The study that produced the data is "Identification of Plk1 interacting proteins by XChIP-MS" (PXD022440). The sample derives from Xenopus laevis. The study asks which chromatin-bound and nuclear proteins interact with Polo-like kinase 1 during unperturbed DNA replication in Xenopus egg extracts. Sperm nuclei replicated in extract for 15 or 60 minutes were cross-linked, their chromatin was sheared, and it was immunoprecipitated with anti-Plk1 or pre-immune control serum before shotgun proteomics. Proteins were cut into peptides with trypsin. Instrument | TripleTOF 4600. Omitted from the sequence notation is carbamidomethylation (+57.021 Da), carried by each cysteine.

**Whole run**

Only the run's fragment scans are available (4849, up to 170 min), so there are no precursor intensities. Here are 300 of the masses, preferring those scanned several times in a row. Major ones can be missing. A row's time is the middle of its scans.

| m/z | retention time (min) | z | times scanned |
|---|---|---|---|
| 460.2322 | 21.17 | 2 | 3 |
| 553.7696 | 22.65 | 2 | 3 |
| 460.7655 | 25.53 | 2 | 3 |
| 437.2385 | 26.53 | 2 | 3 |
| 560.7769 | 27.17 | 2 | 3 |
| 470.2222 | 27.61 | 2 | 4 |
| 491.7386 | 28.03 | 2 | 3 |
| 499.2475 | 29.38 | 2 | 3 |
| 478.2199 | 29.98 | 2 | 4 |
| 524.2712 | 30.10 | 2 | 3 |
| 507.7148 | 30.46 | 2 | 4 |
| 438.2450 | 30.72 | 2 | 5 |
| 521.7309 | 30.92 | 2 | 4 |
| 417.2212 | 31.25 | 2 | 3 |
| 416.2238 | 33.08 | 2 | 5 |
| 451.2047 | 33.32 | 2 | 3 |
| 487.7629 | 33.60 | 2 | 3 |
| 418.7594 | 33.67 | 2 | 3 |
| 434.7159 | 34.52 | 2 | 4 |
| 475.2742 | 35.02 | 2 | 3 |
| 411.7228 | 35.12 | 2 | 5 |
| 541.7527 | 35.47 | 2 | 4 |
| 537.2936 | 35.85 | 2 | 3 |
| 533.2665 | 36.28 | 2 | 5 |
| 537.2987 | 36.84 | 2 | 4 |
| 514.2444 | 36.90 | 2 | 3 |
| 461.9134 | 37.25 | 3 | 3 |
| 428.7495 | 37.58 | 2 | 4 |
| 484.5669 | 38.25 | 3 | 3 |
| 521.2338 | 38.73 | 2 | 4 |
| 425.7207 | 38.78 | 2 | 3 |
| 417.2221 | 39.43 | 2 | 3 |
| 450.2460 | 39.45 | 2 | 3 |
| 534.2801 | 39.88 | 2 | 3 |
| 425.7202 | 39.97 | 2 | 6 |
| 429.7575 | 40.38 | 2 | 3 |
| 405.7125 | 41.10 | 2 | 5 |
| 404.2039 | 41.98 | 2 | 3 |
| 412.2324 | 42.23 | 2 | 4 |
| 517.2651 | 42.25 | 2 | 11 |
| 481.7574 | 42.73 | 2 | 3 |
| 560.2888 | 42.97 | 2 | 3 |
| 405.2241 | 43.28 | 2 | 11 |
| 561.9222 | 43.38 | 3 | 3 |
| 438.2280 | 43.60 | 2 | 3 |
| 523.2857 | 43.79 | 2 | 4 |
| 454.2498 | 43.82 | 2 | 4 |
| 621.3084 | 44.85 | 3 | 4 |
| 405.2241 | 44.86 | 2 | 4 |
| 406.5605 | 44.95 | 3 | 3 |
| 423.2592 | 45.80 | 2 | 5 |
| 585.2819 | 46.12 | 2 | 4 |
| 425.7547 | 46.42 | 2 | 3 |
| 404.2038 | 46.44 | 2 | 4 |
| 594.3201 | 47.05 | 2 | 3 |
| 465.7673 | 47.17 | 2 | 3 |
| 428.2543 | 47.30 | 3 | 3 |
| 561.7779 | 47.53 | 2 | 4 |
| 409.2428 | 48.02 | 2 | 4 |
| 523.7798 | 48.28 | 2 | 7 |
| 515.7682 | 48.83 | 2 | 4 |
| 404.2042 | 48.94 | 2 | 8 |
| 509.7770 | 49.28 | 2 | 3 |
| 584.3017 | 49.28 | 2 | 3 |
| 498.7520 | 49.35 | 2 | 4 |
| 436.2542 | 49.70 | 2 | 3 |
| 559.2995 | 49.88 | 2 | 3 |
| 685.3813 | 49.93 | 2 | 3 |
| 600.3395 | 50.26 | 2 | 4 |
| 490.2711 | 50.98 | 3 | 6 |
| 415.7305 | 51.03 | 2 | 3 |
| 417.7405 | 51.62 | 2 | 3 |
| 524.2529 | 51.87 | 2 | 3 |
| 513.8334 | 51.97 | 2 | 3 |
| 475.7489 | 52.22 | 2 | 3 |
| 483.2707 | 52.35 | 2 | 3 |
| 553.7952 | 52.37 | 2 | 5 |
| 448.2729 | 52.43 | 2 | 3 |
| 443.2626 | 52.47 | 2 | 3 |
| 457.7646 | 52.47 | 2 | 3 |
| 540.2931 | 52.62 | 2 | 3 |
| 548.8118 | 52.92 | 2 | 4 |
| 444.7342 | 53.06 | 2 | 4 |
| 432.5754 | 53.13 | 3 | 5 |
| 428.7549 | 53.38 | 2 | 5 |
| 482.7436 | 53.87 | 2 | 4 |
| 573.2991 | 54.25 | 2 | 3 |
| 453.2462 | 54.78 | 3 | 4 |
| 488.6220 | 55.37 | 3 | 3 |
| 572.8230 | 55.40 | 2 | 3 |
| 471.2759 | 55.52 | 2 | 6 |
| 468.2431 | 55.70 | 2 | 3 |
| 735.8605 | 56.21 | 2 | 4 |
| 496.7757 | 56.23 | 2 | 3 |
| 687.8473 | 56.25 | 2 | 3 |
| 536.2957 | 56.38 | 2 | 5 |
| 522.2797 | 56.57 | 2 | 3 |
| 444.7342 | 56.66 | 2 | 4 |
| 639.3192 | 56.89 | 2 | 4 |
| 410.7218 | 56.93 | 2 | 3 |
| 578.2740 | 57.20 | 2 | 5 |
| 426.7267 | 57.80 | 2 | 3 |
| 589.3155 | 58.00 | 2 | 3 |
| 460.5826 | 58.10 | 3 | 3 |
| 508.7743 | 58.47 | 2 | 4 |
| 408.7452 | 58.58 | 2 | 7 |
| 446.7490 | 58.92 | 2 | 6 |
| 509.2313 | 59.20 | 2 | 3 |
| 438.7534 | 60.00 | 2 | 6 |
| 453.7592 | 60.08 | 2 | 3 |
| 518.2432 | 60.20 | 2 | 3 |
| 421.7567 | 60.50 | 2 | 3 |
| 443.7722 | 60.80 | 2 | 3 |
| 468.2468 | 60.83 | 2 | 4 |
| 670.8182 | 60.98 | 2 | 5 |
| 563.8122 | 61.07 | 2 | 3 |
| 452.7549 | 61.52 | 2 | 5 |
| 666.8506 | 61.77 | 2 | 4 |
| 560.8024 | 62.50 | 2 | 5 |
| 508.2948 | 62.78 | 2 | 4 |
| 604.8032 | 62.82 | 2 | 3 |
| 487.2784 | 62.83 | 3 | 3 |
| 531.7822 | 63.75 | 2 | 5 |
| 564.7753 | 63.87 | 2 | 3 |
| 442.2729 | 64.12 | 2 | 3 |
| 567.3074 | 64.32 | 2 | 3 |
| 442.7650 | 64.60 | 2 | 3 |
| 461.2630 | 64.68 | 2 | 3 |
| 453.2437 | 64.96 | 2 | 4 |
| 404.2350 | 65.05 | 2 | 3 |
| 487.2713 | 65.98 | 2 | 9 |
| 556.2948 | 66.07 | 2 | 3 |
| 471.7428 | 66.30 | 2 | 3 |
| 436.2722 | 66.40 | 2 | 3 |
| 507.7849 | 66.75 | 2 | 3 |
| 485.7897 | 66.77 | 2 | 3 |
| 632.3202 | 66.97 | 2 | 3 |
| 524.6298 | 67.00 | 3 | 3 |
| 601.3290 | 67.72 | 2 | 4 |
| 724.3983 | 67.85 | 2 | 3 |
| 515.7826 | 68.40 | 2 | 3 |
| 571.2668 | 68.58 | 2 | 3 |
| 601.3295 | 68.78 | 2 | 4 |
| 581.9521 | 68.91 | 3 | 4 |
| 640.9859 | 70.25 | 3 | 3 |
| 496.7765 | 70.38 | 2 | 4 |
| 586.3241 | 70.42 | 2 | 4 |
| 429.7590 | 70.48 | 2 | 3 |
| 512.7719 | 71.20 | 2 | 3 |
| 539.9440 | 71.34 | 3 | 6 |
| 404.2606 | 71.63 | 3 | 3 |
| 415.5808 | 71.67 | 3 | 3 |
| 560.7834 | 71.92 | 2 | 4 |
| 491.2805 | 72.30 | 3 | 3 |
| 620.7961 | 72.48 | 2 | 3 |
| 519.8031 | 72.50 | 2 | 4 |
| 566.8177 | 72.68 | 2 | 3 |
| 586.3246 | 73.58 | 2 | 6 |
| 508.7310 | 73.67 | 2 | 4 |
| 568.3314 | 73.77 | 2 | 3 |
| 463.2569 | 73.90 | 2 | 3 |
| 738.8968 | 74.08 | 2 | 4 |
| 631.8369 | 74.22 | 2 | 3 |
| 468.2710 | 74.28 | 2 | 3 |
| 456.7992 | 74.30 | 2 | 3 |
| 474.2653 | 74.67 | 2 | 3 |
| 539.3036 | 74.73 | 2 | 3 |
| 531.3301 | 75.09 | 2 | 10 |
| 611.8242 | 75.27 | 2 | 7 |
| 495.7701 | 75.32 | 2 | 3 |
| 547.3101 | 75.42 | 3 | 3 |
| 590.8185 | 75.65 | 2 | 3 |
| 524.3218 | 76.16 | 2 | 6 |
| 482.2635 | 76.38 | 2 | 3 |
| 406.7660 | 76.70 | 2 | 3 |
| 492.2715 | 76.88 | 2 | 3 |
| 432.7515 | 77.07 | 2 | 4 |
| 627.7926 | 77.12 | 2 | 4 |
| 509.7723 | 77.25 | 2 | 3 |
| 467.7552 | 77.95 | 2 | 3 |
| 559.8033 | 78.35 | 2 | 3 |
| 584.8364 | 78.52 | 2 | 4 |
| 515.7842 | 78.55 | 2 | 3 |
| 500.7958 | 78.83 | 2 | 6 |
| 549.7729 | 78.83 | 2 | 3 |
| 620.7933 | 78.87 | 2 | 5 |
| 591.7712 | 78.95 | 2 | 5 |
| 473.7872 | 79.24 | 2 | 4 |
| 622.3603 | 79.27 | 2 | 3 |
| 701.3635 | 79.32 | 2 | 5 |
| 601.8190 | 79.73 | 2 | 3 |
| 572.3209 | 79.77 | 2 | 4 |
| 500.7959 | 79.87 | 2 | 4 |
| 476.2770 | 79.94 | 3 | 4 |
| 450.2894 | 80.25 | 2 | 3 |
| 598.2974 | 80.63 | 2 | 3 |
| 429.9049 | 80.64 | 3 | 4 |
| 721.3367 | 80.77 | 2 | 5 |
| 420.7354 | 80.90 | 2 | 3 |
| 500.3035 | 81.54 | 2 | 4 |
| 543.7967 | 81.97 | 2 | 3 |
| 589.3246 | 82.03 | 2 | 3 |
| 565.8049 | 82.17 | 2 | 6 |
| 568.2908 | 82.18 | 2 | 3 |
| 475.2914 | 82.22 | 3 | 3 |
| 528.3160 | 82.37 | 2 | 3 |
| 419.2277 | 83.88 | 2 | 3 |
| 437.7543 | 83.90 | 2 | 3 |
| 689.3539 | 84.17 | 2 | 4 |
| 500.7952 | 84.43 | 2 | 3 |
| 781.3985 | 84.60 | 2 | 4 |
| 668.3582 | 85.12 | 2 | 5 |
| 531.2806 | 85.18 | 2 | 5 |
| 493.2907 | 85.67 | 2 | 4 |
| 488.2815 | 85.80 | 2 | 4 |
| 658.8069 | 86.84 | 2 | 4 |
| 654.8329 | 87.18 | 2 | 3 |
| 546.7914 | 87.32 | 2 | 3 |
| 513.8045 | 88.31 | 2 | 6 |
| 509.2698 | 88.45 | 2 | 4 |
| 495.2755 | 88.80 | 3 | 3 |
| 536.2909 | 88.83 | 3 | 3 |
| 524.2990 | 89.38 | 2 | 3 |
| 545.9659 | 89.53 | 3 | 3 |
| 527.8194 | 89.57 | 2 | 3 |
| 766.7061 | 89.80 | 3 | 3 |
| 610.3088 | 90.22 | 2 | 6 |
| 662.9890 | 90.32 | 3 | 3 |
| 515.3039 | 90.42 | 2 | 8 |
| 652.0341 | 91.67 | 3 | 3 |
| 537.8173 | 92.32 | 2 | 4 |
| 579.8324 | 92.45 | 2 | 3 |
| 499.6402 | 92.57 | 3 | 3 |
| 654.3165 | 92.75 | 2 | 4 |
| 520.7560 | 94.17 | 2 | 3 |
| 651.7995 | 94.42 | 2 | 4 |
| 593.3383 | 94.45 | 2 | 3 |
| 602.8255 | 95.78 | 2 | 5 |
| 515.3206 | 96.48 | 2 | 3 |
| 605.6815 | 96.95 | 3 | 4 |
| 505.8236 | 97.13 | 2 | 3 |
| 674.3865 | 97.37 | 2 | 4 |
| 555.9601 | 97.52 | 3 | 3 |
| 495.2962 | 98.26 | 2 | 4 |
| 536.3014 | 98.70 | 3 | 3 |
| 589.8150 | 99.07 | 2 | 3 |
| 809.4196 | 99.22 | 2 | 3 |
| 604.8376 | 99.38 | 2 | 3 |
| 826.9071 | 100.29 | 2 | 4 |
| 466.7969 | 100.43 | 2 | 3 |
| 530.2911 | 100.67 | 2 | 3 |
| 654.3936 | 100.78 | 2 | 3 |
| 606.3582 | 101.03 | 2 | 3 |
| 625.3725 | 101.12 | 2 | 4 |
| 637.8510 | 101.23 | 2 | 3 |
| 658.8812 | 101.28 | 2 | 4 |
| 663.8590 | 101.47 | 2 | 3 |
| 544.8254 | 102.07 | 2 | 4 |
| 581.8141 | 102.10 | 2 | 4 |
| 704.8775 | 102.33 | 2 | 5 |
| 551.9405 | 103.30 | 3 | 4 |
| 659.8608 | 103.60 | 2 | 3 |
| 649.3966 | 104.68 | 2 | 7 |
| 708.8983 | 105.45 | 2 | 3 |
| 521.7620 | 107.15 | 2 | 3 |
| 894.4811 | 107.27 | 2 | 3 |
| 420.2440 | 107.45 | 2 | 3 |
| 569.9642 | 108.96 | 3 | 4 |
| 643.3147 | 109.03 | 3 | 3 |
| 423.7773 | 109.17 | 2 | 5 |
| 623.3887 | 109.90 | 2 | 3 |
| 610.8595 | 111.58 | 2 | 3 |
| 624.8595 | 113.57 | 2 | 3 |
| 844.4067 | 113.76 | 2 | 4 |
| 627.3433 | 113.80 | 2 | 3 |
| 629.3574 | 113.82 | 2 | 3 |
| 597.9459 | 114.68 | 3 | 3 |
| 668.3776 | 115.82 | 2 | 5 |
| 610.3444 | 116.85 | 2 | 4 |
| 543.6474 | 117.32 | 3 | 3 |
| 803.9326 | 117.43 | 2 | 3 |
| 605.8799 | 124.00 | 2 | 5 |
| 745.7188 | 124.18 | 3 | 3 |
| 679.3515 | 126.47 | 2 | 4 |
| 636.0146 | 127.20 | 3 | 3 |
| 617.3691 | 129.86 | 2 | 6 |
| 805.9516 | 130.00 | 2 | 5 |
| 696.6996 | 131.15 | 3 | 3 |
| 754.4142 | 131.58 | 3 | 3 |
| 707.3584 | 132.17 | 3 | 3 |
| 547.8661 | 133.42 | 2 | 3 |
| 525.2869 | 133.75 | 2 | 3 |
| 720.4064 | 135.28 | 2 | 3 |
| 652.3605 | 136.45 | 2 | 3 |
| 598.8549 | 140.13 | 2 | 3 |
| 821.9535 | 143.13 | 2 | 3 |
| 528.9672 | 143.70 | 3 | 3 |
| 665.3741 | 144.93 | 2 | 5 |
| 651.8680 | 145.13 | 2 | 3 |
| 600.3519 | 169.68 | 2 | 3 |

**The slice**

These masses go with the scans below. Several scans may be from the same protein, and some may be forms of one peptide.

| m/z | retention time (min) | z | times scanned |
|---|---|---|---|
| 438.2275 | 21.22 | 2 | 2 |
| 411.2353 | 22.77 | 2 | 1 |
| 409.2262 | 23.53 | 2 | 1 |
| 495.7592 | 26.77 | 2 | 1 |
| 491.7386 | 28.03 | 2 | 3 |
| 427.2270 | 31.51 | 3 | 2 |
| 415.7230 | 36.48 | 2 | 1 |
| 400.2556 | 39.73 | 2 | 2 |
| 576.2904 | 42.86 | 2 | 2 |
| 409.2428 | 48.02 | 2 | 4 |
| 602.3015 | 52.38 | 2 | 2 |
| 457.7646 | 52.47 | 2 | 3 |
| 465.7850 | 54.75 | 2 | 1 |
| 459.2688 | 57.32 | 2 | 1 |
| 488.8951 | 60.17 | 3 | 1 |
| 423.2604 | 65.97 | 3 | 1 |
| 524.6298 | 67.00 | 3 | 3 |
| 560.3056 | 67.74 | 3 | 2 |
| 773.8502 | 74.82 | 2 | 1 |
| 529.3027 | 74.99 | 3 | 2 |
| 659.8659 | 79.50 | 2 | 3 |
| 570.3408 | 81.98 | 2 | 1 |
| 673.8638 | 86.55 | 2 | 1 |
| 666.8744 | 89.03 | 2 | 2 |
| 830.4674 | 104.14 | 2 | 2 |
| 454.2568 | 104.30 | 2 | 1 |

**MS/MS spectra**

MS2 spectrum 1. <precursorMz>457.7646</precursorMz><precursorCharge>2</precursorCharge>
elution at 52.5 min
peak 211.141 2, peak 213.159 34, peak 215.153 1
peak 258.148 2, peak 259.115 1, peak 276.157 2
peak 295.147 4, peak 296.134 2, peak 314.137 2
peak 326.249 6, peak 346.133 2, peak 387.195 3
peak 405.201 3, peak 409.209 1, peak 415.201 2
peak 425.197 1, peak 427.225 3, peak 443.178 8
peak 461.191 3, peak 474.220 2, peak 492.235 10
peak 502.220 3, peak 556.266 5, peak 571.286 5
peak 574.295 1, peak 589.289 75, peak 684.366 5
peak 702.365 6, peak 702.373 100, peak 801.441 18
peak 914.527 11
Fragment assignments: 589.289 -> y5 | 213.159 -> b2 | 801.441 -> y7 | 914.527 -> precursor | 492.235 -> y4 | 443.178 -> int(PSEE) | 702.365 -> y6 | 326.249 -> b3 | 571.286 -> y5-H2O | 684.366 -> y6-H2O | 295.147 -> y5++ | 387.195 -> y3-H2O | 405.201 -> y3 | 314.137 -> int(PSE) | 474.220 -> y4-H2O | 276.157 -> y2 | 258.148 -> y2-H2O
Best hit: IVLPSEEK
Est. probability: 99%
From: NADH dehydrogenase [ubiquinone] 1 beta subcomplex subunit 11, mitochondrial (XELAEV_18042604mg, A0A974H677)

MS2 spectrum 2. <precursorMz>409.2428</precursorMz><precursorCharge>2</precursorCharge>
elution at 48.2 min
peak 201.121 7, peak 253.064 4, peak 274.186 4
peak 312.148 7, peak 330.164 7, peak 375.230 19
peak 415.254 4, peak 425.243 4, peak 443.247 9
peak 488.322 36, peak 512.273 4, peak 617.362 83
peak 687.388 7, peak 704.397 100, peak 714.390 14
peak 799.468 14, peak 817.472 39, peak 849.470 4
Fragment assignments: 704.397 -> y6 | 617.362 -> y5 | 817.472 -> precursor | 488.322 -> y4 | 375.230 -> y3 | 443.247 -> b4 | 201.121 -> b2 | 312.148 -> b3-H2O | 330.164 -> b3 | 415.254 -> a4 | 274.186 -> y2 | 425.243 -> b4-H2O
Best hit: LSELTVR
Est. probability: 99%
From: ATP synthase subunit g (atp5mg.L, Q66L24)

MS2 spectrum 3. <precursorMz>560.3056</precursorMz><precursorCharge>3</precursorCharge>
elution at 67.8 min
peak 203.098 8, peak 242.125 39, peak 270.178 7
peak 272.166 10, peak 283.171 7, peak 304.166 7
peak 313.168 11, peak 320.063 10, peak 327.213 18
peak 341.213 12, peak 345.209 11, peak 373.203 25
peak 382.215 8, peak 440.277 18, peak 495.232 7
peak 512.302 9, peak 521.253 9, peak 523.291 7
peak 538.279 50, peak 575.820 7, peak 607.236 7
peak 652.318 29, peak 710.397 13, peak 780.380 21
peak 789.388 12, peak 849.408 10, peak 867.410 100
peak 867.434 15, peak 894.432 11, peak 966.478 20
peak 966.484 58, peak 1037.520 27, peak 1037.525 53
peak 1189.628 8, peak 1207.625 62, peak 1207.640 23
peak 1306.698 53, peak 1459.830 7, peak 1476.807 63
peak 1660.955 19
Fragment assignments: 867.410 -> y7 | 1476.807 -> y14 | 1207.625 -> y11 | 1306.698 -> y12 | 538.279 -> y4 | 652.318 -> y5 | 1037.520 -> y9 | 373.203 -> b4 | 780.380 -> y6 | 966.478 -> y8 | 710.397 -> y13++ | 849.408 -> y7-H2O | 521.253 -> y4-NH3 | 1189.628 -> y11-H2O | 304.166 -> y2
Best hit: TTGLVGIAVSQNPHER
Est. probability: 70%
Not ruled out: TTGLVGLAVSQNPHER (30%)
Mass alone cannot separate the I and L versions.
From: NADH dehydrogenase [ubiquinone] 1 alpha subcomplex subunit 5 (XELAEV_18021044mg, A0A974HRK7)

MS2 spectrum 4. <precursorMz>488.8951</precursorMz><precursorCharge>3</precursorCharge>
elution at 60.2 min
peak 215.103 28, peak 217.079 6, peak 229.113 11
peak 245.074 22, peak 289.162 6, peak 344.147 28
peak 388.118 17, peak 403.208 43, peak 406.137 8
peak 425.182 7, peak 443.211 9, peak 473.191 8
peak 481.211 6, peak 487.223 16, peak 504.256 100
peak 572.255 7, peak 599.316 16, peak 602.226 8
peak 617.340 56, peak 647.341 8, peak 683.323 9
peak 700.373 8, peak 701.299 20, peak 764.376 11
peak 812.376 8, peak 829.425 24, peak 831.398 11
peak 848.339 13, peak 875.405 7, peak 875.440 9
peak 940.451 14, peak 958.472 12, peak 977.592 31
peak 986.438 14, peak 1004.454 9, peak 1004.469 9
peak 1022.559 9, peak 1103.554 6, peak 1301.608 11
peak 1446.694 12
Fragment assignments: 504.256 -> y4 | 617.340 -> y5 | 403.208 -> y3 | 215.103 -> b2 | 344.147 -> b3 | 829.425 -> y7-CH4SO | 701.299 -> b6 | 487.223 -> y4-NH3 | 848.339 -> b7 | 764.376 -> y6 | 1301.608 -> y11-CH4SO | 443.211 -> b4 | 1004.454 -> y8-H2O | 473.191 -> int(DEVE) | 700.373 -> y6-CH4SO | 572.255 -> b5 | 875.405 -> y7-H2O | 289.162 -> y2
Best hit: VDEVEEM[+15.9949]LTNNR
Est. probability: 99%
From: NADH dehydrogenase [ubiquinone] iron-sulfur protein 2, mitochondrial (ndufs2.S, Q32NR8)

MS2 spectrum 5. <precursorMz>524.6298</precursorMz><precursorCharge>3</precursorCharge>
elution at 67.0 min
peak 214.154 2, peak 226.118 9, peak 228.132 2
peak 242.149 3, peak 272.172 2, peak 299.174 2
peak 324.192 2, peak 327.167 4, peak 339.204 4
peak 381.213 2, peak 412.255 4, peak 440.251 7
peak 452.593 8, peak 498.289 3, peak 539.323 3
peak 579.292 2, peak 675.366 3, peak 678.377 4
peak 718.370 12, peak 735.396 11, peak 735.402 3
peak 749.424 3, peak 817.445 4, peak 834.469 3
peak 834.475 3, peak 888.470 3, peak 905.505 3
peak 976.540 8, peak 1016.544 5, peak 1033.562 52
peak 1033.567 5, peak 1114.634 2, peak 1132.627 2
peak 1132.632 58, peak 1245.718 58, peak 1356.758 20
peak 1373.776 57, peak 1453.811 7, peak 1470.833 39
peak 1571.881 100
Fragment assignments: 1571.881 -> precursor | 1245.718 -> y12 | 1373.776 -> y13 | 1033.562 -> y10 | 1470.833 -> y14 | 1356.758 -> y13-NH3 | 718.370 -> y6-NH3 | 735.396 -> y6 | 226.118 -> int(PQ) | 976.540 -> y9 | 1453.811 -> y14-NH3 | 440.251 -> b4 | 1016.544 -> y10-NH3 | 339.204 -> int(PQL) | 678.377 -> y5 | 327.167 -> b3 | 412.255 -> a4 | 817.445 -> y7-NH3 | 905.505 -> y8 | 539.323 -> b5 | 834.469 -> y7 | 498.289 -> y4-NH3 | 888.470 -> y8-NH3 | 272.172 -> y2 | 299.174 -> a3 | 1114.634 -> y11-H2O | 1132.627 -> y11
Best hit: TPQLVGAAVGYSRPR
Est. probability: 99%
From: ATP synthase subunit g (atp5mg.L, Q66L24)

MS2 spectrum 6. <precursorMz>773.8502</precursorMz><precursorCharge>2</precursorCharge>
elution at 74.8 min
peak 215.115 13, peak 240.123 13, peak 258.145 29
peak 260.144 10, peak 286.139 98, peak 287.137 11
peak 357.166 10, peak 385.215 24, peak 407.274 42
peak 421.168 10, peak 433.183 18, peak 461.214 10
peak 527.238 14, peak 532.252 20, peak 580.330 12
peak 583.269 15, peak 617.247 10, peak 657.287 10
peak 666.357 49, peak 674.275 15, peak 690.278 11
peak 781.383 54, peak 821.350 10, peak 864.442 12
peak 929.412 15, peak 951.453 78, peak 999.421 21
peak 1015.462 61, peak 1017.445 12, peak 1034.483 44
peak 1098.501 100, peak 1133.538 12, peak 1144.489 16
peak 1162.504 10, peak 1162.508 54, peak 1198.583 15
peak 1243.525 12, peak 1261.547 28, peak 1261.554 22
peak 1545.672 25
Fragment assignments: 1098.501 -> y10-CH4SO | 286.139 -> b3 | 951.453 -> y9-CH4SO | 1015.462 -> y9 | 781.383 -> y7 | 666.357 -> y6 | 407.274 -> y3 | 258.145 -> a3 | 1261.547 -> y11 | 385.215 -> b4 | 532.252 -> b5 | 1144.489 -> y10-H2O | 461.214 -> int(DVVM[+15.9949]) | 1162.504 -> y10
Best hit: ADVVM[+15.9949]SM[+15.9949]DSGDFIK
Est. probability: 90%
From: Hydroxysteroid dehydrogenase-like protein 2 (hsdl2, Q6PAY8)

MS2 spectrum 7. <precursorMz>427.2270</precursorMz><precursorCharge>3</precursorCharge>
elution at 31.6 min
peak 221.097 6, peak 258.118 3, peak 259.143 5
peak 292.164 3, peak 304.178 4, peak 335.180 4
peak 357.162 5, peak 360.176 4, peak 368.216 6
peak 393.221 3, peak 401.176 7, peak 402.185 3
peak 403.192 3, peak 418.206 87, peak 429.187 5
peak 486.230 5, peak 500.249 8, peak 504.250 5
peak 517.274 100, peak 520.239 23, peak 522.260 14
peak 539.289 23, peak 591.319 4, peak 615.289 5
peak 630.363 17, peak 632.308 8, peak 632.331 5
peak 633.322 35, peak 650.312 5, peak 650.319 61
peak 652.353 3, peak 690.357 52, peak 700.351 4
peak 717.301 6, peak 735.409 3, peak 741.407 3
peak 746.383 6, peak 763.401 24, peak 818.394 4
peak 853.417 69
Fragment assignments: 517.274 -> y4 | 418.206 -> y3 | 763.401 -> b6 | 630.363 -> y5 | 522.260 -> b4 | 500.249 -> y4-NH3 | 632.308 -> b5-H2O | 401.176 -> y3-NH3 | 746.383 -> b6-NH3 | 259.143 -> y4++ | 650.312 -> b5 | 504.250 -> b4-H2O | 292.164 -> b2 | 393.221 -> b3 | 735.409 -> a6
Best hit: KYTEQIVNER
Est. probability: 99%
From: NADH dehydrogenase [ubiquinone] 1 alpha subcomplex subunit 5 (XELAEV_18021044mg, A0A974HRK7)

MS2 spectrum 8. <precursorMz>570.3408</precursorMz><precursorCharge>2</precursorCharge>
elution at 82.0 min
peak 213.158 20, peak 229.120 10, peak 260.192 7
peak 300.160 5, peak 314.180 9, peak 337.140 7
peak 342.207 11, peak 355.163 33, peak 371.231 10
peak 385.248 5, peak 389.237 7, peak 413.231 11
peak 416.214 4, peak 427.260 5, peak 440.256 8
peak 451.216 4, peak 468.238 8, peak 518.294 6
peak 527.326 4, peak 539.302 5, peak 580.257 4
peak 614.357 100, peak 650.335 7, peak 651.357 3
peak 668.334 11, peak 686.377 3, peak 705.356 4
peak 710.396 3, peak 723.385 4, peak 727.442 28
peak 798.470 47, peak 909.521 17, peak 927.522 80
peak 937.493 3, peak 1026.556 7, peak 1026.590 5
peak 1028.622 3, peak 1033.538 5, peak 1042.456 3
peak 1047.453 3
Fragment assignments: 614.357 -> y5 | 927.522 -> y8 | 798.470 -> y7 | 355.163 -> int(PQE) | 727.442 -> y6 | 213.158 -> b2 | 909.521 -> y8-H2O | 413.231 -> b4 | 342.207 -> b3 | 229.120 -> int(VE) | 371.231 -> y3-H2O | 260.192 -> y2 | 389.237 -> y3 | 1026.590 -> y9 | 385.248 -> a4 | 710.396 -> y6-NH3
Best hit: LVEALPQEIK
Est. probability: 99%
From: Large ribosomal subunit protein bL12m (mrpl12.L, Q5U556)

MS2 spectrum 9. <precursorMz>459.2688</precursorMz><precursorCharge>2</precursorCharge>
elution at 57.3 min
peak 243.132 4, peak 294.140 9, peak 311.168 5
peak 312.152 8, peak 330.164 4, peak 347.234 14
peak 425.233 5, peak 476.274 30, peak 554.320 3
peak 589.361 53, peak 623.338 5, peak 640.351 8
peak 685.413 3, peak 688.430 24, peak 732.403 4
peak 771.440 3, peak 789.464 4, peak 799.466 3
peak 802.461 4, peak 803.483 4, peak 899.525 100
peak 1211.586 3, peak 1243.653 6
Fragment assignments: 589.361 -> y5 | 476.274 -> y4 | 688.430 -> y6 | 347.234 -> y3 | 312.152 -> b3-NH3 | 311.168 -> b3-H2O | 425.233 -> b4-NH3 | 789.464 -> y7 | 771.440 -> b7
Best hit: QTVLESIK
Est. probability: 99%
From: ATPase family AAA domain-containing protein 3-B (atad3-b, Q6PAX2) (or a close relative)

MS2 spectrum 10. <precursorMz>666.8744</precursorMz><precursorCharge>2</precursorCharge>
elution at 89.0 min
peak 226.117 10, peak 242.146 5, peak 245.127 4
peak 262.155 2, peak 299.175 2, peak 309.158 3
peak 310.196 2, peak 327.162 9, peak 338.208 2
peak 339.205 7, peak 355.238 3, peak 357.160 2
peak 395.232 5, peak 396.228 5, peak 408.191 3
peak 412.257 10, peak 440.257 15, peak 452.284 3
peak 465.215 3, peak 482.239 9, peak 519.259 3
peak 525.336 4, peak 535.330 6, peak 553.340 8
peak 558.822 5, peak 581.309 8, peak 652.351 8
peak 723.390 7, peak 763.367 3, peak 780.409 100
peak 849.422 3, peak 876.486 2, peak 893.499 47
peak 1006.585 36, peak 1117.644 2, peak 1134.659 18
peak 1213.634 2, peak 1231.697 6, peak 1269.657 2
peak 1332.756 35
Fragment assignments: 780.409 -> y8 | 893.499 -> y9 | 1006.585 -> y10 | 1134.659 -> y11 | 440.257 -> b4 | 482.239 -> y4 | 652.351 -> y6 | 553.340 -> b5 | 581.309 -> y5 | 339.205 -> int(PQL) | 723.390 -> y7 | 535.330 -> b5-H2O | 1231.697 -> y12 | 558.822 -> y11-H2O++ | 245.127 -> y2-NH3 | 408.191 -> y3-NH3 | 465.215 -> y4-NH3 | 355.238 -> int(QLI) | 309.158 -> b3-H2O | 262.155 -> y2 | 299.175 -> a3
Best hit: TPQLIGAAVGYSR
Est. probability: 99%
From: a variant or close relative of ATP synthase subunit g (atp5mg.L, Q66L24)

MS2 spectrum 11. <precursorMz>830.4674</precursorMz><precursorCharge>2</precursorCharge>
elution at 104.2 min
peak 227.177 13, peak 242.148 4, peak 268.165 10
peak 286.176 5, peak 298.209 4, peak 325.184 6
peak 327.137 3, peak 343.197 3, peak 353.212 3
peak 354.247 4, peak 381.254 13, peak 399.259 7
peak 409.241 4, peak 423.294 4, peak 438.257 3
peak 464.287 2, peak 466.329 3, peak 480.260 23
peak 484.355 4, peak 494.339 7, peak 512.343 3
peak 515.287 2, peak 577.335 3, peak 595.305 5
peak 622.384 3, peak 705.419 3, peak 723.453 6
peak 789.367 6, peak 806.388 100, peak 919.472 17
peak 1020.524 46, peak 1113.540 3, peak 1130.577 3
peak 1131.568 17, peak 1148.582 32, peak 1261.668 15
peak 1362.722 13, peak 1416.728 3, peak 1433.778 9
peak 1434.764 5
Fragment assignments: 806.388 -> y7 | 1020.524 -> y9 | 1148.582 -> y10 | 480.260 -> y4 | 1131.568 -> y10-NH3 | 919.472 -> y8 | 1261.668 -> y11 | 1362.722 -> y12 | 227.177 -> b2 | 381.254 -> b4-H2O | 1433.778 -> y13 | 494.339 -> b5-H2O | 399.259 -> b4 | 789.367 -> y7-NH3 | 723.453 -> b7-H2O | 298.209 -> b3 | 484.355 -> a5 | 512.343 -> b5 | 1416.728 -> y13-NH3 | 1130.577 -> y10-H2O
Best hit: ILATLQTIPNDAAYR
Est. probability: 99%
From: NADH dehydrogenase [ubiquinone] 1 alpha subcomplex subunit 5 (XELAEV_18021044mg, A0A974HRK7)

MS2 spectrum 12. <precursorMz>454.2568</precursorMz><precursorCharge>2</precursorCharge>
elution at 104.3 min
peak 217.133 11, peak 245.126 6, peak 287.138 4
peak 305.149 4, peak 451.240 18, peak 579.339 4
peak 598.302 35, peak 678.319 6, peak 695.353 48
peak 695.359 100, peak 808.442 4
Fragment assignments: 695.353 -> y5 | 598.302 -> y4 | 217.133 -> int(PF-CO) | 245.126 -> int(PF) | 678.319 -> y5-NH3 | 287.138 -> y2-NH3 | 808.442 -> y6
Best hit: VLPFFER
Est. probability: 90%
From: ERO1-like protein alpha (ero1a, Q6DD71)

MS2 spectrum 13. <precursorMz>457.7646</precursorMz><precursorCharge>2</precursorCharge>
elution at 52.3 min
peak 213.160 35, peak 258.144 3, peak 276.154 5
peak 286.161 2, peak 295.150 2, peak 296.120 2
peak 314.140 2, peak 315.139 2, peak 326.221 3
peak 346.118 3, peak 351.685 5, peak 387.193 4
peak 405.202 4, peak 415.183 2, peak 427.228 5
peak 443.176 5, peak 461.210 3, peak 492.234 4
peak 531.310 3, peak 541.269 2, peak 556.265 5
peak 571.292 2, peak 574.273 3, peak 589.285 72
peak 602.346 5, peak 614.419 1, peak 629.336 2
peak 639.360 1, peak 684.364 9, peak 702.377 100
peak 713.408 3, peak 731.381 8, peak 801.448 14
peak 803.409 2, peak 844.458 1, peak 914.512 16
Same precursor as scan 1 and at about the same time. The peaks in common include that scan's b2, y2, y3, y4, y5, y5++, y6 and y7.
Fragment assignments: 702.377 -> y6 | 589.285 -> y5 | 213.160 -> b2 | 801.448 -> y7 | 684.364 -> y6-H2O | 351.685 -> y6++ | 443.176 -> int(PSEE) | 276.154 -> y2 | 492.234 -> y4 | 387.193 -> y3-H2O | 405.202 -> y3 | 258.144 -> y2-H2O | 295.150 -> y5++ | 639.360 -> b6
Best hit: IVLPSEEK
Est. probability: 99%
From: NADH dehydrogenase [ubiquinone] 1 beta subcomplex subunit 11, mitochondrial (XELAEV_18042604mg, A0A974H677)

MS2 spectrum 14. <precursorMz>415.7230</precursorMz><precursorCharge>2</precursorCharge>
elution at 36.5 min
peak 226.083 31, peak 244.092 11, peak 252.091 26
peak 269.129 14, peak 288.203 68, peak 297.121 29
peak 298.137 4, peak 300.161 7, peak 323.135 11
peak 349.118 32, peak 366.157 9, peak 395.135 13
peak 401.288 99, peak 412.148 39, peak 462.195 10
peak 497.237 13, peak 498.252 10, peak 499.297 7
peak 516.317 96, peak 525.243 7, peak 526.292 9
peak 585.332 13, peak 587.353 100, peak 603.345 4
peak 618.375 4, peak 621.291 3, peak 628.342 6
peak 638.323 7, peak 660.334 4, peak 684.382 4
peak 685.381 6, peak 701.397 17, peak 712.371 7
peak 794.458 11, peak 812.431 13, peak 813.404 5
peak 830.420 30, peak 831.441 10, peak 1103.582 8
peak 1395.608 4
Fragment assignments: 587.353 -> y5 | 401.288 -> y3 | 516.317 -> y4 | 288.203 -> y2 | 412.148 -> b4-H2O | 226.083 -> b2-H2O | 297.121 -> b3-H2O | 701.397 -> y6 | 244.092 -> b2 | 638.323 -> b6-H2O
Best hit: ENADIIR
Est. probability: 95%
From: ATPase family AAA domain-containing protein 3-B (atad3-b, Q6PAX2) (or a close relative)

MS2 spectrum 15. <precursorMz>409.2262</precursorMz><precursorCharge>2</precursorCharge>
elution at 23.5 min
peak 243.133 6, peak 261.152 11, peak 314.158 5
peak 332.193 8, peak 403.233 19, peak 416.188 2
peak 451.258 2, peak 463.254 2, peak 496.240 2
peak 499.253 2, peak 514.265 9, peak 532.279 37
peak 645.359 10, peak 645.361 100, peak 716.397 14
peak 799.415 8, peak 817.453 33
Fragment assignments: 532.279 -> y6 | 403.233 -> y5 | 716.397 -> y8 | 261.152 -> y3 | 645.359 -> y7 | 514.265 -> y6-H2O | 332.193 -> y4
Best hit: TALEAAGGK
Est. probability: 99%
From: Large ribosomal subunit protein bL12m (mrpl12.L, Q5U556)

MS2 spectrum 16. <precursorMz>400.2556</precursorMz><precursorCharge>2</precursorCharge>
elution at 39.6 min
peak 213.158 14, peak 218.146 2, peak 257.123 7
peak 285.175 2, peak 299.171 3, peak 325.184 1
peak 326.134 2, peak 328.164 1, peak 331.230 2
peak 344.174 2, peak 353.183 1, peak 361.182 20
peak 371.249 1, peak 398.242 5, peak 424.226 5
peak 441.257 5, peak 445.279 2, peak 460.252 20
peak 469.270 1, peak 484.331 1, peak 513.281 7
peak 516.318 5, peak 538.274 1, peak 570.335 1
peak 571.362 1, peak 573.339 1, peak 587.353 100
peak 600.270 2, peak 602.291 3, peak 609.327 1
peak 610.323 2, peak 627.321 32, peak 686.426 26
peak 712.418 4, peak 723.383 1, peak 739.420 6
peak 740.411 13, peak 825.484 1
Fragment assignments: 587.353 -> y6 | 686.426 -> y7 | 213.158 -> b2 | 257.123 -> int(AAN) | 516.318 -> y5 | 299.171 -> int(ANL) | 445.279 -> y4 | 331.230 -> y3 | 218.146 -> y2 | 469.270 -> b5 | 570.335 -> y6-NH3
Best hit: IVAANLAK
Est. probability: 99%
From: Large ribosomal subunit protein mL64 (gadd45gip1.S, A0A8J0TUM3)

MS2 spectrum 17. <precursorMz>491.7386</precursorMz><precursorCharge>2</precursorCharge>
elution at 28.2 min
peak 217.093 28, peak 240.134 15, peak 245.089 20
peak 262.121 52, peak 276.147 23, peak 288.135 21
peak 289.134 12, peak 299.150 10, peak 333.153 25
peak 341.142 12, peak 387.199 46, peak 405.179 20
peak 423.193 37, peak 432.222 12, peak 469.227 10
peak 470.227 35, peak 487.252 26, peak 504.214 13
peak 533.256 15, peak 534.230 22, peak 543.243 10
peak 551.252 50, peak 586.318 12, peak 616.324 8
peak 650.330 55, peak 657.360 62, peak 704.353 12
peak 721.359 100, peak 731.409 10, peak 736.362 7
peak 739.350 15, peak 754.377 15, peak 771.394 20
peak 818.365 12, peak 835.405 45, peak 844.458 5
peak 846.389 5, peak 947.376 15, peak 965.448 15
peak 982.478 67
Fragment assignments: 721.359 -> y6 | 982.478 -> precursor | 657.360 -> y6-CH4SO | 650.330 -> y5 | 262.121 -> b2 | 551.252 -> y4 | 835.405 -> y7 | 423.193 -> y3 | 487.252 -> y4-CH4SO | 333.153 -> b3 | 534.230 -> y4-NH3 | 245.089 -> b2-NH3 | 405.179 -> y3-H2O | 504.214 -> int(VQM[+15.9949]E) | 432.222 -> b4 | 818.365 -> b7-H2O
Best hit: FNAVQM[+15.9949]EK
Est. probability: 99%
From: NADH dehydrogenase [ubiquinone] 1 alpha subcomplex subunit 5 (XELAEV_18021044mg, A0A974HRK7)

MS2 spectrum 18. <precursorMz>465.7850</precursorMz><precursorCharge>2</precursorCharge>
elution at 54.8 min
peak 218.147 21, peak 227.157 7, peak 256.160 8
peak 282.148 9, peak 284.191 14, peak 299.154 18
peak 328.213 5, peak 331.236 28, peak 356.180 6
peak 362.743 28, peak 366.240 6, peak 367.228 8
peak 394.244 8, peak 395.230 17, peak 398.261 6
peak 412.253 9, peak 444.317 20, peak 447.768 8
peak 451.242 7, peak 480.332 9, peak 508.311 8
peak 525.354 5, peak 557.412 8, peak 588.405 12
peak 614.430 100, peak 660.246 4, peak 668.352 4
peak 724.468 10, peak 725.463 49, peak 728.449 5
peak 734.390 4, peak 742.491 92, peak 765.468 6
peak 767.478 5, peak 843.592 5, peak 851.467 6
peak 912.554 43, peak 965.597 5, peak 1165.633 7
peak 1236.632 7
Fragment assignments: 614.430 -> y6 | 742.491 -> y7 | 725.463 -> y7-NH3 | 331.236 -> y3 | 218.147 -> y2 | 444.317 -> y4 | 557.412 -> y5
Best hit: STQGLIIAK
Est. probability: 99%
From: Protein disulfide-isomerase (XELAEV_18031319mg, A0A974CNY6)

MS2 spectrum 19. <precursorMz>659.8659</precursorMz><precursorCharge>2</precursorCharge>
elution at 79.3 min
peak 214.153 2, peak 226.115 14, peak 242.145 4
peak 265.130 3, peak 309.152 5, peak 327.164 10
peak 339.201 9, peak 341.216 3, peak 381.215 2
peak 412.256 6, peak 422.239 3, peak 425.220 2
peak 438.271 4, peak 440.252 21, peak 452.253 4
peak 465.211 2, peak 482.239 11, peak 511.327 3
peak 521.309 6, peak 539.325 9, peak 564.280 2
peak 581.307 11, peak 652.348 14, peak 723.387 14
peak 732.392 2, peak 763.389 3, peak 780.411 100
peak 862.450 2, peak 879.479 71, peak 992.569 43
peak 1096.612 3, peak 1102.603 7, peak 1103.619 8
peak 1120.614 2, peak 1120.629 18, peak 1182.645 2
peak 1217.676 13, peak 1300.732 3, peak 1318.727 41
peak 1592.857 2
Against scan 5, the neutral mass is about 253.15 Da lighter. The peaks in common include that scan's b3, b4 and b5. Moved by the same mass: that scan's y5 to 425.220 (y3 here), y6 to 482.239 (y4 here), y7 to 581.307 (y5 here), y8 to 652.348 (y6 here), y9 to 723.387 (y7 here).
Fragment assignments: 780.411 -> y8 | 879.479 -> y9 | 992.569 -> y10 | 1318.727 -> precursor | 440.252 -> b4 | 723.387 -> y7 | 652.348 -> y6 | 1217.676 -> y12 | 581.307 -> y5 | 482.239 -> y4 | 327.164 -> b3 | 539.325 -> b5 | 1102.603 -> y11-H2O | 521.309 -> b5-H2O | 309.152 -> b3-H2O | 511.327 -> a5 | 763.389 -> y8-NH3 | 422.239 -> b4-H2O | 465.211 -> y4-NH3 | 425.220 -> y3 | 1120.614 -> y11 | 564.280 -> y5-NH3 | 862.450 -> y9-NH3
Best hit: TPQLVGAAVGYSR
Est. probability: 99%
From: ATP synthase subunit g (atp5mg.L, Q66L24)

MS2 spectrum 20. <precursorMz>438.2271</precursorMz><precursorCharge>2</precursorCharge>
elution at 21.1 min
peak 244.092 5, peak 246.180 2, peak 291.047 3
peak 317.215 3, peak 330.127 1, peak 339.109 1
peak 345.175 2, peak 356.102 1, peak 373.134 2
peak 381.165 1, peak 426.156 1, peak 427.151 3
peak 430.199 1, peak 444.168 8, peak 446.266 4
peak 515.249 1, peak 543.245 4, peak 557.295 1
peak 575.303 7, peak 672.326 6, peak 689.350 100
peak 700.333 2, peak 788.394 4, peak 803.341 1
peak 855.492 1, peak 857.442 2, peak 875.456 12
Fragment assignments: 689.350 -> y6 | 575.303 -> y5 | 672.326 -> y6-NH3 | 244.092 -> int(NE) | 446.266 -> y4 | 317.215 -> y3 | 246.180 -> y2 | 373.134 -> int(NEE) | 345.175 -> y6++ | 557.295 -> y5-H2O | 330.127 -> int(EEA) | 430.199 -> b4
Best hit: SVNEEAVK
Est. probability: 99%
From: Hydroxysteroid dehydrogenase-like protein 2 (hsdl2, Q6PAY8)

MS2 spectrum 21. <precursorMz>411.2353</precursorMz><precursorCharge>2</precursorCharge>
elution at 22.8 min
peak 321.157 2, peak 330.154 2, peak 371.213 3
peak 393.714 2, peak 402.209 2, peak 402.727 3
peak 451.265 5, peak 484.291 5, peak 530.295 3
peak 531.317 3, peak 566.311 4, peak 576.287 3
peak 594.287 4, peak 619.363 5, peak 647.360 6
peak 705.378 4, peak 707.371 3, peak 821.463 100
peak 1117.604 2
Fragment assignments: 821.463 -> precursor | 647.360 -> b6 | 451.265 -> y3 | 484.291 -> b5 | 619.363 -> y5-NH3 | 402.727 -> precursor-NH3++ | 321.157 -> y2-NH3
Best hit: ANKGLYR
Est. probability: 75%
Not ruled out: another sequence or form (25%)
From: ATPase family AAA domain-containing protein 3-B (atad3-b, Q6PAX2) (or a close relative), if the peptide is right

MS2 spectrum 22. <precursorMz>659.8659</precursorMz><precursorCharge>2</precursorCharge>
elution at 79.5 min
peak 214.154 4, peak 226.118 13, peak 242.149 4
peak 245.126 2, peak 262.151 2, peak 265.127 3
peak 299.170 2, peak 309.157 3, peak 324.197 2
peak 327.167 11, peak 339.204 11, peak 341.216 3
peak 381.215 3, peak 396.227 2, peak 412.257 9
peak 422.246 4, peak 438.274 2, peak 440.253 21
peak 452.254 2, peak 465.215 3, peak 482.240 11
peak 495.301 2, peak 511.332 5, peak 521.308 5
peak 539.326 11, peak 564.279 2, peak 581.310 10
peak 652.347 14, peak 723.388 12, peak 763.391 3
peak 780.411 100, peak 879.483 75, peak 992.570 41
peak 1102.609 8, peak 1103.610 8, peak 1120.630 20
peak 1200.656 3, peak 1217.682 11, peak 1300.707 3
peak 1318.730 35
Same precursor as scan 19 and at about the same time. The peaks in common include scan 19's y5, y6, y7, y8, y9, y10, y11 and y12.
Fragment assignments: 780.411 -> y8 | 879.483 -> y9 | 992.570 -> y10 | 1318.730 -> precursor | 440.253 -> b4 | 1120.630 -> y11 | 652.347 -> y6 | 723.388 -> y7 | 1217.682 -> y12 | 327.167 -> b3 | 482.240 -> y4 | 539.326 -> b5 | 581.310 -> y5 | 1103.610 -> y11-NH3 | 1102.609 -> y11-H2O | 521.308 -> b5-H2O | 511.332 -> a5 | 422.246 -> b4-H2O | 309.157 -> b3-H2O | 1200.656 -> y12-NH3 | 763.391 -> y8-NH3 | 465.215 -> y4-NH3 | 245.126 -> y2-NH3 | 438.274 -> int(PQLV) | 262.151 -> y2 | 495.301 -> int(PQLVG) | 564.279 -> y5-NH3 | 299.170 -> a3
Best hit: TPQLVGAAVGYSR
Est. probability: 99%
From: ATP synthase subunit g (atp5mg.L, Q66L24)

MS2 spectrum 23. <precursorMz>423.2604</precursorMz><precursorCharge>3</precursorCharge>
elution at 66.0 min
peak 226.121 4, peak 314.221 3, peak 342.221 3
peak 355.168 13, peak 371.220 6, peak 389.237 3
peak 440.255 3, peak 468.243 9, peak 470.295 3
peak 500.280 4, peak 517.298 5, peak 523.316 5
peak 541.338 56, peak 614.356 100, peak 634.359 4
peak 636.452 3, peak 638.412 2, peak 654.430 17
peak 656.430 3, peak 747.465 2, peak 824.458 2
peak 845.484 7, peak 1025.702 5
Relative to scan 8, the neutral mass is about 128.09 Da heavier. Shared peaks include that scan's y3 and y5. Moved by the same mass: scan 8's b3 to 470.295 (b4 here), b4 to 541.338 (b5 here).
Fragment assignments: 614.356 -> y5 | 541.338 -> b5 | 654.430 -> b6 | 468.243 -> int(LPQE) | 517.298 -> y4 | 523.316 -> b5-H2O | 500.280 -> y4-NH3 | 226.121 -> int(PQ) | 389.237 -> y3 | 470.295 -> b4
Best hit: KLVEALPQEIK
Est. probability: 99%
From: Large ribosomal subunit protein bL12m (mrpl12.L, Q5U556)

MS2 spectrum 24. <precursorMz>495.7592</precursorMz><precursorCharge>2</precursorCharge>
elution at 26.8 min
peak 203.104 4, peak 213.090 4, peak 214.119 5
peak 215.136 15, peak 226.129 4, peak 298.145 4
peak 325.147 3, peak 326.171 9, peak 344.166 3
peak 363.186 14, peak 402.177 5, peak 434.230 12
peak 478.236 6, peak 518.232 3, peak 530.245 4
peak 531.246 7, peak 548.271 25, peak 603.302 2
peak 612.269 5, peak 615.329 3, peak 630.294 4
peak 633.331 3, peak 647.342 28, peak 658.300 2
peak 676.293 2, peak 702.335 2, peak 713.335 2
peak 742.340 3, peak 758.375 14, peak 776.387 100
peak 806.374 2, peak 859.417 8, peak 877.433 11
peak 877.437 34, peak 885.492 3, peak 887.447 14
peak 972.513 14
Fragment assignments: 776.387 -> y7 | 647.342 -> y6 | 548.271 -> y5 | 215.136 -> b2 | 758.375 -> y7-H2O | 363.186 -> y3 | 434.230 -> y4 | 877.433 -> y8 | 326.171 -> b3-H2O | 859.417 -> y8-H2O | 531.246 -> y5-NH3 | 214.119 -> int(VN)
Best hit: LTEVNATDK
Est. probability: 99%
From: Large ribosomal subunit protein bL12m (mrpl12.L, Q5U556)

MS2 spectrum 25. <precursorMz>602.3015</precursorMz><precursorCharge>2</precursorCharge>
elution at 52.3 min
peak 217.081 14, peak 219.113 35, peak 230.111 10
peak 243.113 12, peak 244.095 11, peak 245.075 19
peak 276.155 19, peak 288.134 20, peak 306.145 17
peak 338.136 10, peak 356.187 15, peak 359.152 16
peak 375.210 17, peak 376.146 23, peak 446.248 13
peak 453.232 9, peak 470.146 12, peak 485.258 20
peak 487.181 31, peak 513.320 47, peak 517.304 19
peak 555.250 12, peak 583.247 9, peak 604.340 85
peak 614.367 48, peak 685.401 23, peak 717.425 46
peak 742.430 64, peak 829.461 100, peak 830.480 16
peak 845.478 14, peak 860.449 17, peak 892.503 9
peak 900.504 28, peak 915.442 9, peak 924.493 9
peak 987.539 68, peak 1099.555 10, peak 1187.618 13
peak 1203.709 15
Fragment assignments: 604.340 -> y6 | 717.425 -> y7 | 487.181 -> b4 | 245.075 -> b2 | 276.155 -> y2 | 517.304 -> y5 | 845.478 -> y8 | 217.081 -> a2 | 470.146 -> b4-NH3 | 583.247 -> b5-NH3
Best hit: DENQISAAVEK
Est. probability: 99%
From: Hydroxysteroid dehydrogenase-like protein 2 (hsdl2, Q6PAY8)

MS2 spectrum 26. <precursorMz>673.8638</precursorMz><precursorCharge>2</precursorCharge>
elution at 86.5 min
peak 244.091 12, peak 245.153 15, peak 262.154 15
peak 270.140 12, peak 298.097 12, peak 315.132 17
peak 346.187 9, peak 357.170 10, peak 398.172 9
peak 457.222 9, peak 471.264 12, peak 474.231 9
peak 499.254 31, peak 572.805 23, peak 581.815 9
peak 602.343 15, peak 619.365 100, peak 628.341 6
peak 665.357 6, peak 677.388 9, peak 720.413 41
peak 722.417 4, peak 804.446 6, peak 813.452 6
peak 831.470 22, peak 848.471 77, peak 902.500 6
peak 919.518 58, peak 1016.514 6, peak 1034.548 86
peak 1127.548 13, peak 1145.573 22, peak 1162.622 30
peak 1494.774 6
Fragment assignments: 619.365 -> y5 | 1034.548 -> y9 | 848.471 -> y7 | 919.518 -> y8 | 720.413 -> y6 | 499.254 -> b5 | 572.805 -> y10-H2O++ | 1145.573 -> y10-NH3 | 315.132 -> int(QDA) | 262.154 -> y2 | 602.343 -> y5-NH3 | 471.264 -> a5 | 665.357 -> precursor-NH3++ | 1016.514 -> y9-H2O
Best hit: ALQDAQTPFLSR
Est. probability: 90%
From: Enoyl-[acyl-carrier-protein] reductase, mitochondrial (mecr.L, A0A1L8HFE0)

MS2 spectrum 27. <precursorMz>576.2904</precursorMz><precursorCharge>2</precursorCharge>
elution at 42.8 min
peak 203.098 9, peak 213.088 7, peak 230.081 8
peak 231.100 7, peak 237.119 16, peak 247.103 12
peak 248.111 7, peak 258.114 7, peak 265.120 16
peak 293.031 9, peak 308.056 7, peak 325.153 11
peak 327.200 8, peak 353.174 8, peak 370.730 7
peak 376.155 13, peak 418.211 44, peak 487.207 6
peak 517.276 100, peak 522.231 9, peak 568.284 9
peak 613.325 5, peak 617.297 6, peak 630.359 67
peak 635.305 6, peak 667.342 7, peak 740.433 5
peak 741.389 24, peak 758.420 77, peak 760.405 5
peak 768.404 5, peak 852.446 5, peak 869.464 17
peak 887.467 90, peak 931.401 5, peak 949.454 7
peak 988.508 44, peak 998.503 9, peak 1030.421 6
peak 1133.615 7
Against scan 7, the neutral mass is about 128.09 Da lighter. Recurring here: scan 7's y3, y4 and y5. Shifted by that mass: scan 7's b3 to 265.120 (b2 here), b5 to 522.231 (b4 here), b6 to 635.305 (b5 here).
Fragment assignments: 517.276 -> y4 | 887.467 -> y7 | 758.420 -> y6 | 630.359 -> y5 | 988.508 -> y8 | 418.211 -> y3 | 741.389 -> y6-NH3 | 869.464 -> y7-H2O | 265.120 -> b2 | 376.155 -> b3-H2O | 522.231 -> b4 | 213.088 -> int(TE-H2O) | 231.100 -> int(TE) | 617.297 -> b5-H2O | 635.305 -> b5 | 613.325 -> y5-NH3
Best hit: YTEQIVNER
Est. probability: 99%
From: NADH dehydrogenase [ubiquinone] 1 alpha subcomplex subunit 5 (XELAEV_18021044mg, A0A974HRK7)

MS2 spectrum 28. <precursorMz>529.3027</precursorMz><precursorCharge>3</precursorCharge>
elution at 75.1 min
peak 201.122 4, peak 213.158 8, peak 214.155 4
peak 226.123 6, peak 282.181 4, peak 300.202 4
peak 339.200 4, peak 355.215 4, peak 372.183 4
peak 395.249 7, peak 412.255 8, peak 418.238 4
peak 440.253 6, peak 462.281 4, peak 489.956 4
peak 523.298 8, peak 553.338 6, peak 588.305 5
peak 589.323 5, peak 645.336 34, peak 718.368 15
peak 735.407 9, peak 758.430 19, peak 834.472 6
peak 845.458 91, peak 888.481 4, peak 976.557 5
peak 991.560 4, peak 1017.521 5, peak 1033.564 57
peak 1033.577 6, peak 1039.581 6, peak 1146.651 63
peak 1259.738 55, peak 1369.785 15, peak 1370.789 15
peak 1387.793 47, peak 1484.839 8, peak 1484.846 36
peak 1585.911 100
Against scan 10, this peptide measures about 253.15 Da heavier. Recurring here: that scan's b4 and b5. Moved by the same mass: that scan's y5 to 834.472 (y7 here), y7 to 976.557 (y9 here), y8 to 1033.564 (y10 here), y9 to 1146.651 (y11 here), y10 to 1259.738 (y12 here).
Fragment assignments: 1146.651 -> y11 | 1033.564 -> y10 | 1259.738 -> y12 | 1387.793 -> y13 | 1370.789 -> y13-NH3 | 1369.785 -> y13-H2O | 718.368 -> y6-NH3 | 735.407 -> b8-NH3 | 1484.839 -> y14 | 523.298 -> precursor-H2O+++ | 553.338 -> b5 | 440.253 -> b4 | 834.472 -> y7 | 976.557 -> y9 | 888.481 -> y8-NH3
Best hit: TPQLIGAAVGYSRPR
Est. probability: 90%
From: a variant or close relative of ATP synthase subunit g (atp5mg.L, Q66L24)

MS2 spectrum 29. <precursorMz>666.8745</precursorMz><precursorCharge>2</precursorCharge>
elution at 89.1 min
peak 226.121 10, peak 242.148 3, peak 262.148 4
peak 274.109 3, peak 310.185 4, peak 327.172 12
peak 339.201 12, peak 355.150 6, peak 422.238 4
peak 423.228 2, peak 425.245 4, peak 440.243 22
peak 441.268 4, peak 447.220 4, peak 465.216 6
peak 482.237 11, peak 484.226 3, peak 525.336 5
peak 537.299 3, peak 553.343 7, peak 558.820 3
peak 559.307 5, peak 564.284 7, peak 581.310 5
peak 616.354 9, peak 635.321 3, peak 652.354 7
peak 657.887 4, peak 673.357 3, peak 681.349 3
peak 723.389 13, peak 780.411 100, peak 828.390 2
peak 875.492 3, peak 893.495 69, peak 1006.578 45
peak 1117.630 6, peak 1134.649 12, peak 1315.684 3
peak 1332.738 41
The same precursor as scan 10 and at about the same time. Shared peaks include that scan's y4, y5, y6, y7, y8, y9, y10 and y11.
Fragment assignments: 780.411 -> y8 | 893.495 -> y9 | 1006.578 -> y10 | 1332.738 -> precursor | 723.389 -> y7 | 327.172 -> b3 | 1134.649 -> y11 | 482.237 -> y4 | 226.121 -> int(PQ) | 616.354 -> y12++ | 553.343 -> b5 | 652.354 -> y6 | 564.284 -> y5-NH3 | 465.216 -> y4-NH3 | 1117.630 -> y11-NH3 | 559.307 -> y11-NH3++ | 581.310 -> y5 | 262.148 -> y2 | 422.238 -> b4-H2O | 558.820 -> y11-H2O++ | 875.492 -> y9-H2O | 635.321 -> y6-NH3 | 423.228 -> b4-NH3
Best hit: TPQLIGAAVGYSR
Est. probability: 99%
From: a variant or close relative of ATP synthase subunit g (atp5mg.L, Q66L24)

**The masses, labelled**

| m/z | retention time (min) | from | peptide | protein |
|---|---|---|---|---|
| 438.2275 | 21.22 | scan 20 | SVNEEAVK | hsdl2 |
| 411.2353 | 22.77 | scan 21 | ANKGLYR (uncertain) | atad3-b (or a close relative), if the peptide is right |
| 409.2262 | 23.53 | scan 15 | TALEAAGGK | mrpl12.L |
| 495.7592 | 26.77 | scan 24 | LTEVNATDK | mrpl12.L |
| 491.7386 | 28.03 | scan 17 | FNAVQM[+15.9949]EK | NADH dehydrogenase [ubiquinone] 1 alpha subcomplex subunit 5 (A0A974HRK7) |
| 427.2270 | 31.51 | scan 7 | KYTEQIVNER | NADH dehydrogenase [ubiquinone] 1 alpha subcomplex subunit 5 (A0A974HRK7) |
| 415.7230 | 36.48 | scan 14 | ENADIIR | atad3-b (or a close relative) |
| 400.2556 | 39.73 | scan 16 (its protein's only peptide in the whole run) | IVAANLAK | gadd45gip1.S (rests on one peptide) |
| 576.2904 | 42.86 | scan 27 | YTEQIVNER | NADH dehydrogenase [ubiquinone] 1 alpha subcomplex subunit 5 (A0A974HRK7) |
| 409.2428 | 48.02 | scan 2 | LSELTVR | atp5mg.L |
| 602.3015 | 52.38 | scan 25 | DENQISAAVEK | hsdl2 |
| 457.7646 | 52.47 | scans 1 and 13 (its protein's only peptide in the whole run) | IVLPSEEK | NADH dehydrogenase [ubiquinone] 1 beta subcomplex subunit 11, mitochondrial (A0A974H677) (rests on one peptide) |
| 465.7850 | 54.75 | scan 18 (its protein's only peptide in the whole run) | STQGLIIAK | Protein disulfide-isomerase (A0A974CNY6) (rests on one peptide) |
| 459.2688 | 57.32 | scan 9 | QTVLESIK | atad3-b (or a close relative) |
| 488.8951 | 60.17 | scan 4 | VDEVEEM[+15.9949]LTNNR | ndufs2.S |
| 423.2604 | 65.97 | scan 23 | KLVEALPQEIK | mrpl12.L |
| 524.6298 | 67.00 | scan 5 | TPQLVGAAVGYSRPR | atp5mg.L |
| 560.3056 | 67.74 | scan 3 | TTGLVGIAVSQNPHER (I or L uncertain) | NADH dehydrogenase [ubiquinone] 1 alpha subcomplex subunit 5 (A0A974HRK7) |
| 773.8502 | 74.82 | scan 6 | ADVVM[+15.9949]SM[+15.9949]DSGDFIK | hsdl2 |
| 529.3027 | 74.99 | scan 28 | TPQLIGAAVGYSRPR | a variant or close relative of atp5mg.L |
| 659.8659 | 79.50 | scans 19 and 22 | TPQLVGAAVGYSR | atp5mg.L |
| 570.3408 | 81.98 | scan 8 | LVEALPQEIK | mrpl12.L |
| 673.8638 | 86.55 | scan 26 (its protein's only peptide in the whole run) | ALQDAQTPFLSR | mecr.L (rests on one peptide) |
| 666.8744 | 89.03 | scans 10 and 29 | TPQLIGAAVGYSR | a variant or close relative of atp5mg.L |
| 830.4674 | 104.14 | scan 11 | ILATLQTIPNDAAYR | NADH dehydrogenase [ubiquinone] 1 alpha subcomplex subunit 5 (A0A974HRK7) |
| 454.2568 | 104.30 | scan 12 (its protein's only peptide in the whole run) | VLPFFER | ero1a (rests on one peptide) |

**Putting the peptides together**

- Scans 2, 5, 10, 19, 22, 28 and 29: 5 peptides of ATP synthase subunit g (atp5mg.L, Q66L24) or of its close relatives.
- Scans 3, 7, 11, 17 and 27: 5 peptides of NADH dehydrogenase [ubiquinone] 1 alpha subcomplex subunit 5 (XELAEV_18021044mg, A0A974HRK7). These scans cover residues 8-23 and 31-63 of its 116 residues.
- Scans 6, 20 and 25: 3 peptides of Hydroxysteroid dehydrogenase-like protein 2 (hsdl2, Q6PAY8). These scans cover residues 77-87, 319-326 and 364-377 of its 417 residues.
- Scans 8, 15, 23 and 24: 4 peptides of Large ribosomal subunit protein bL12m (mrpl12.L, Q5U556). These scans cover residues 126-134, 155-165 and 178-186 of its 190 residues.
- Scans 9 and 14: 2 peptides of ATPase family AAA domain-containing protein 3-B (atad3-b, Q6PAX2). These scans cover residues 198-204 and 216-223 of its 593 residues. Each could also come from a close relative. Scan 21 may belong here too.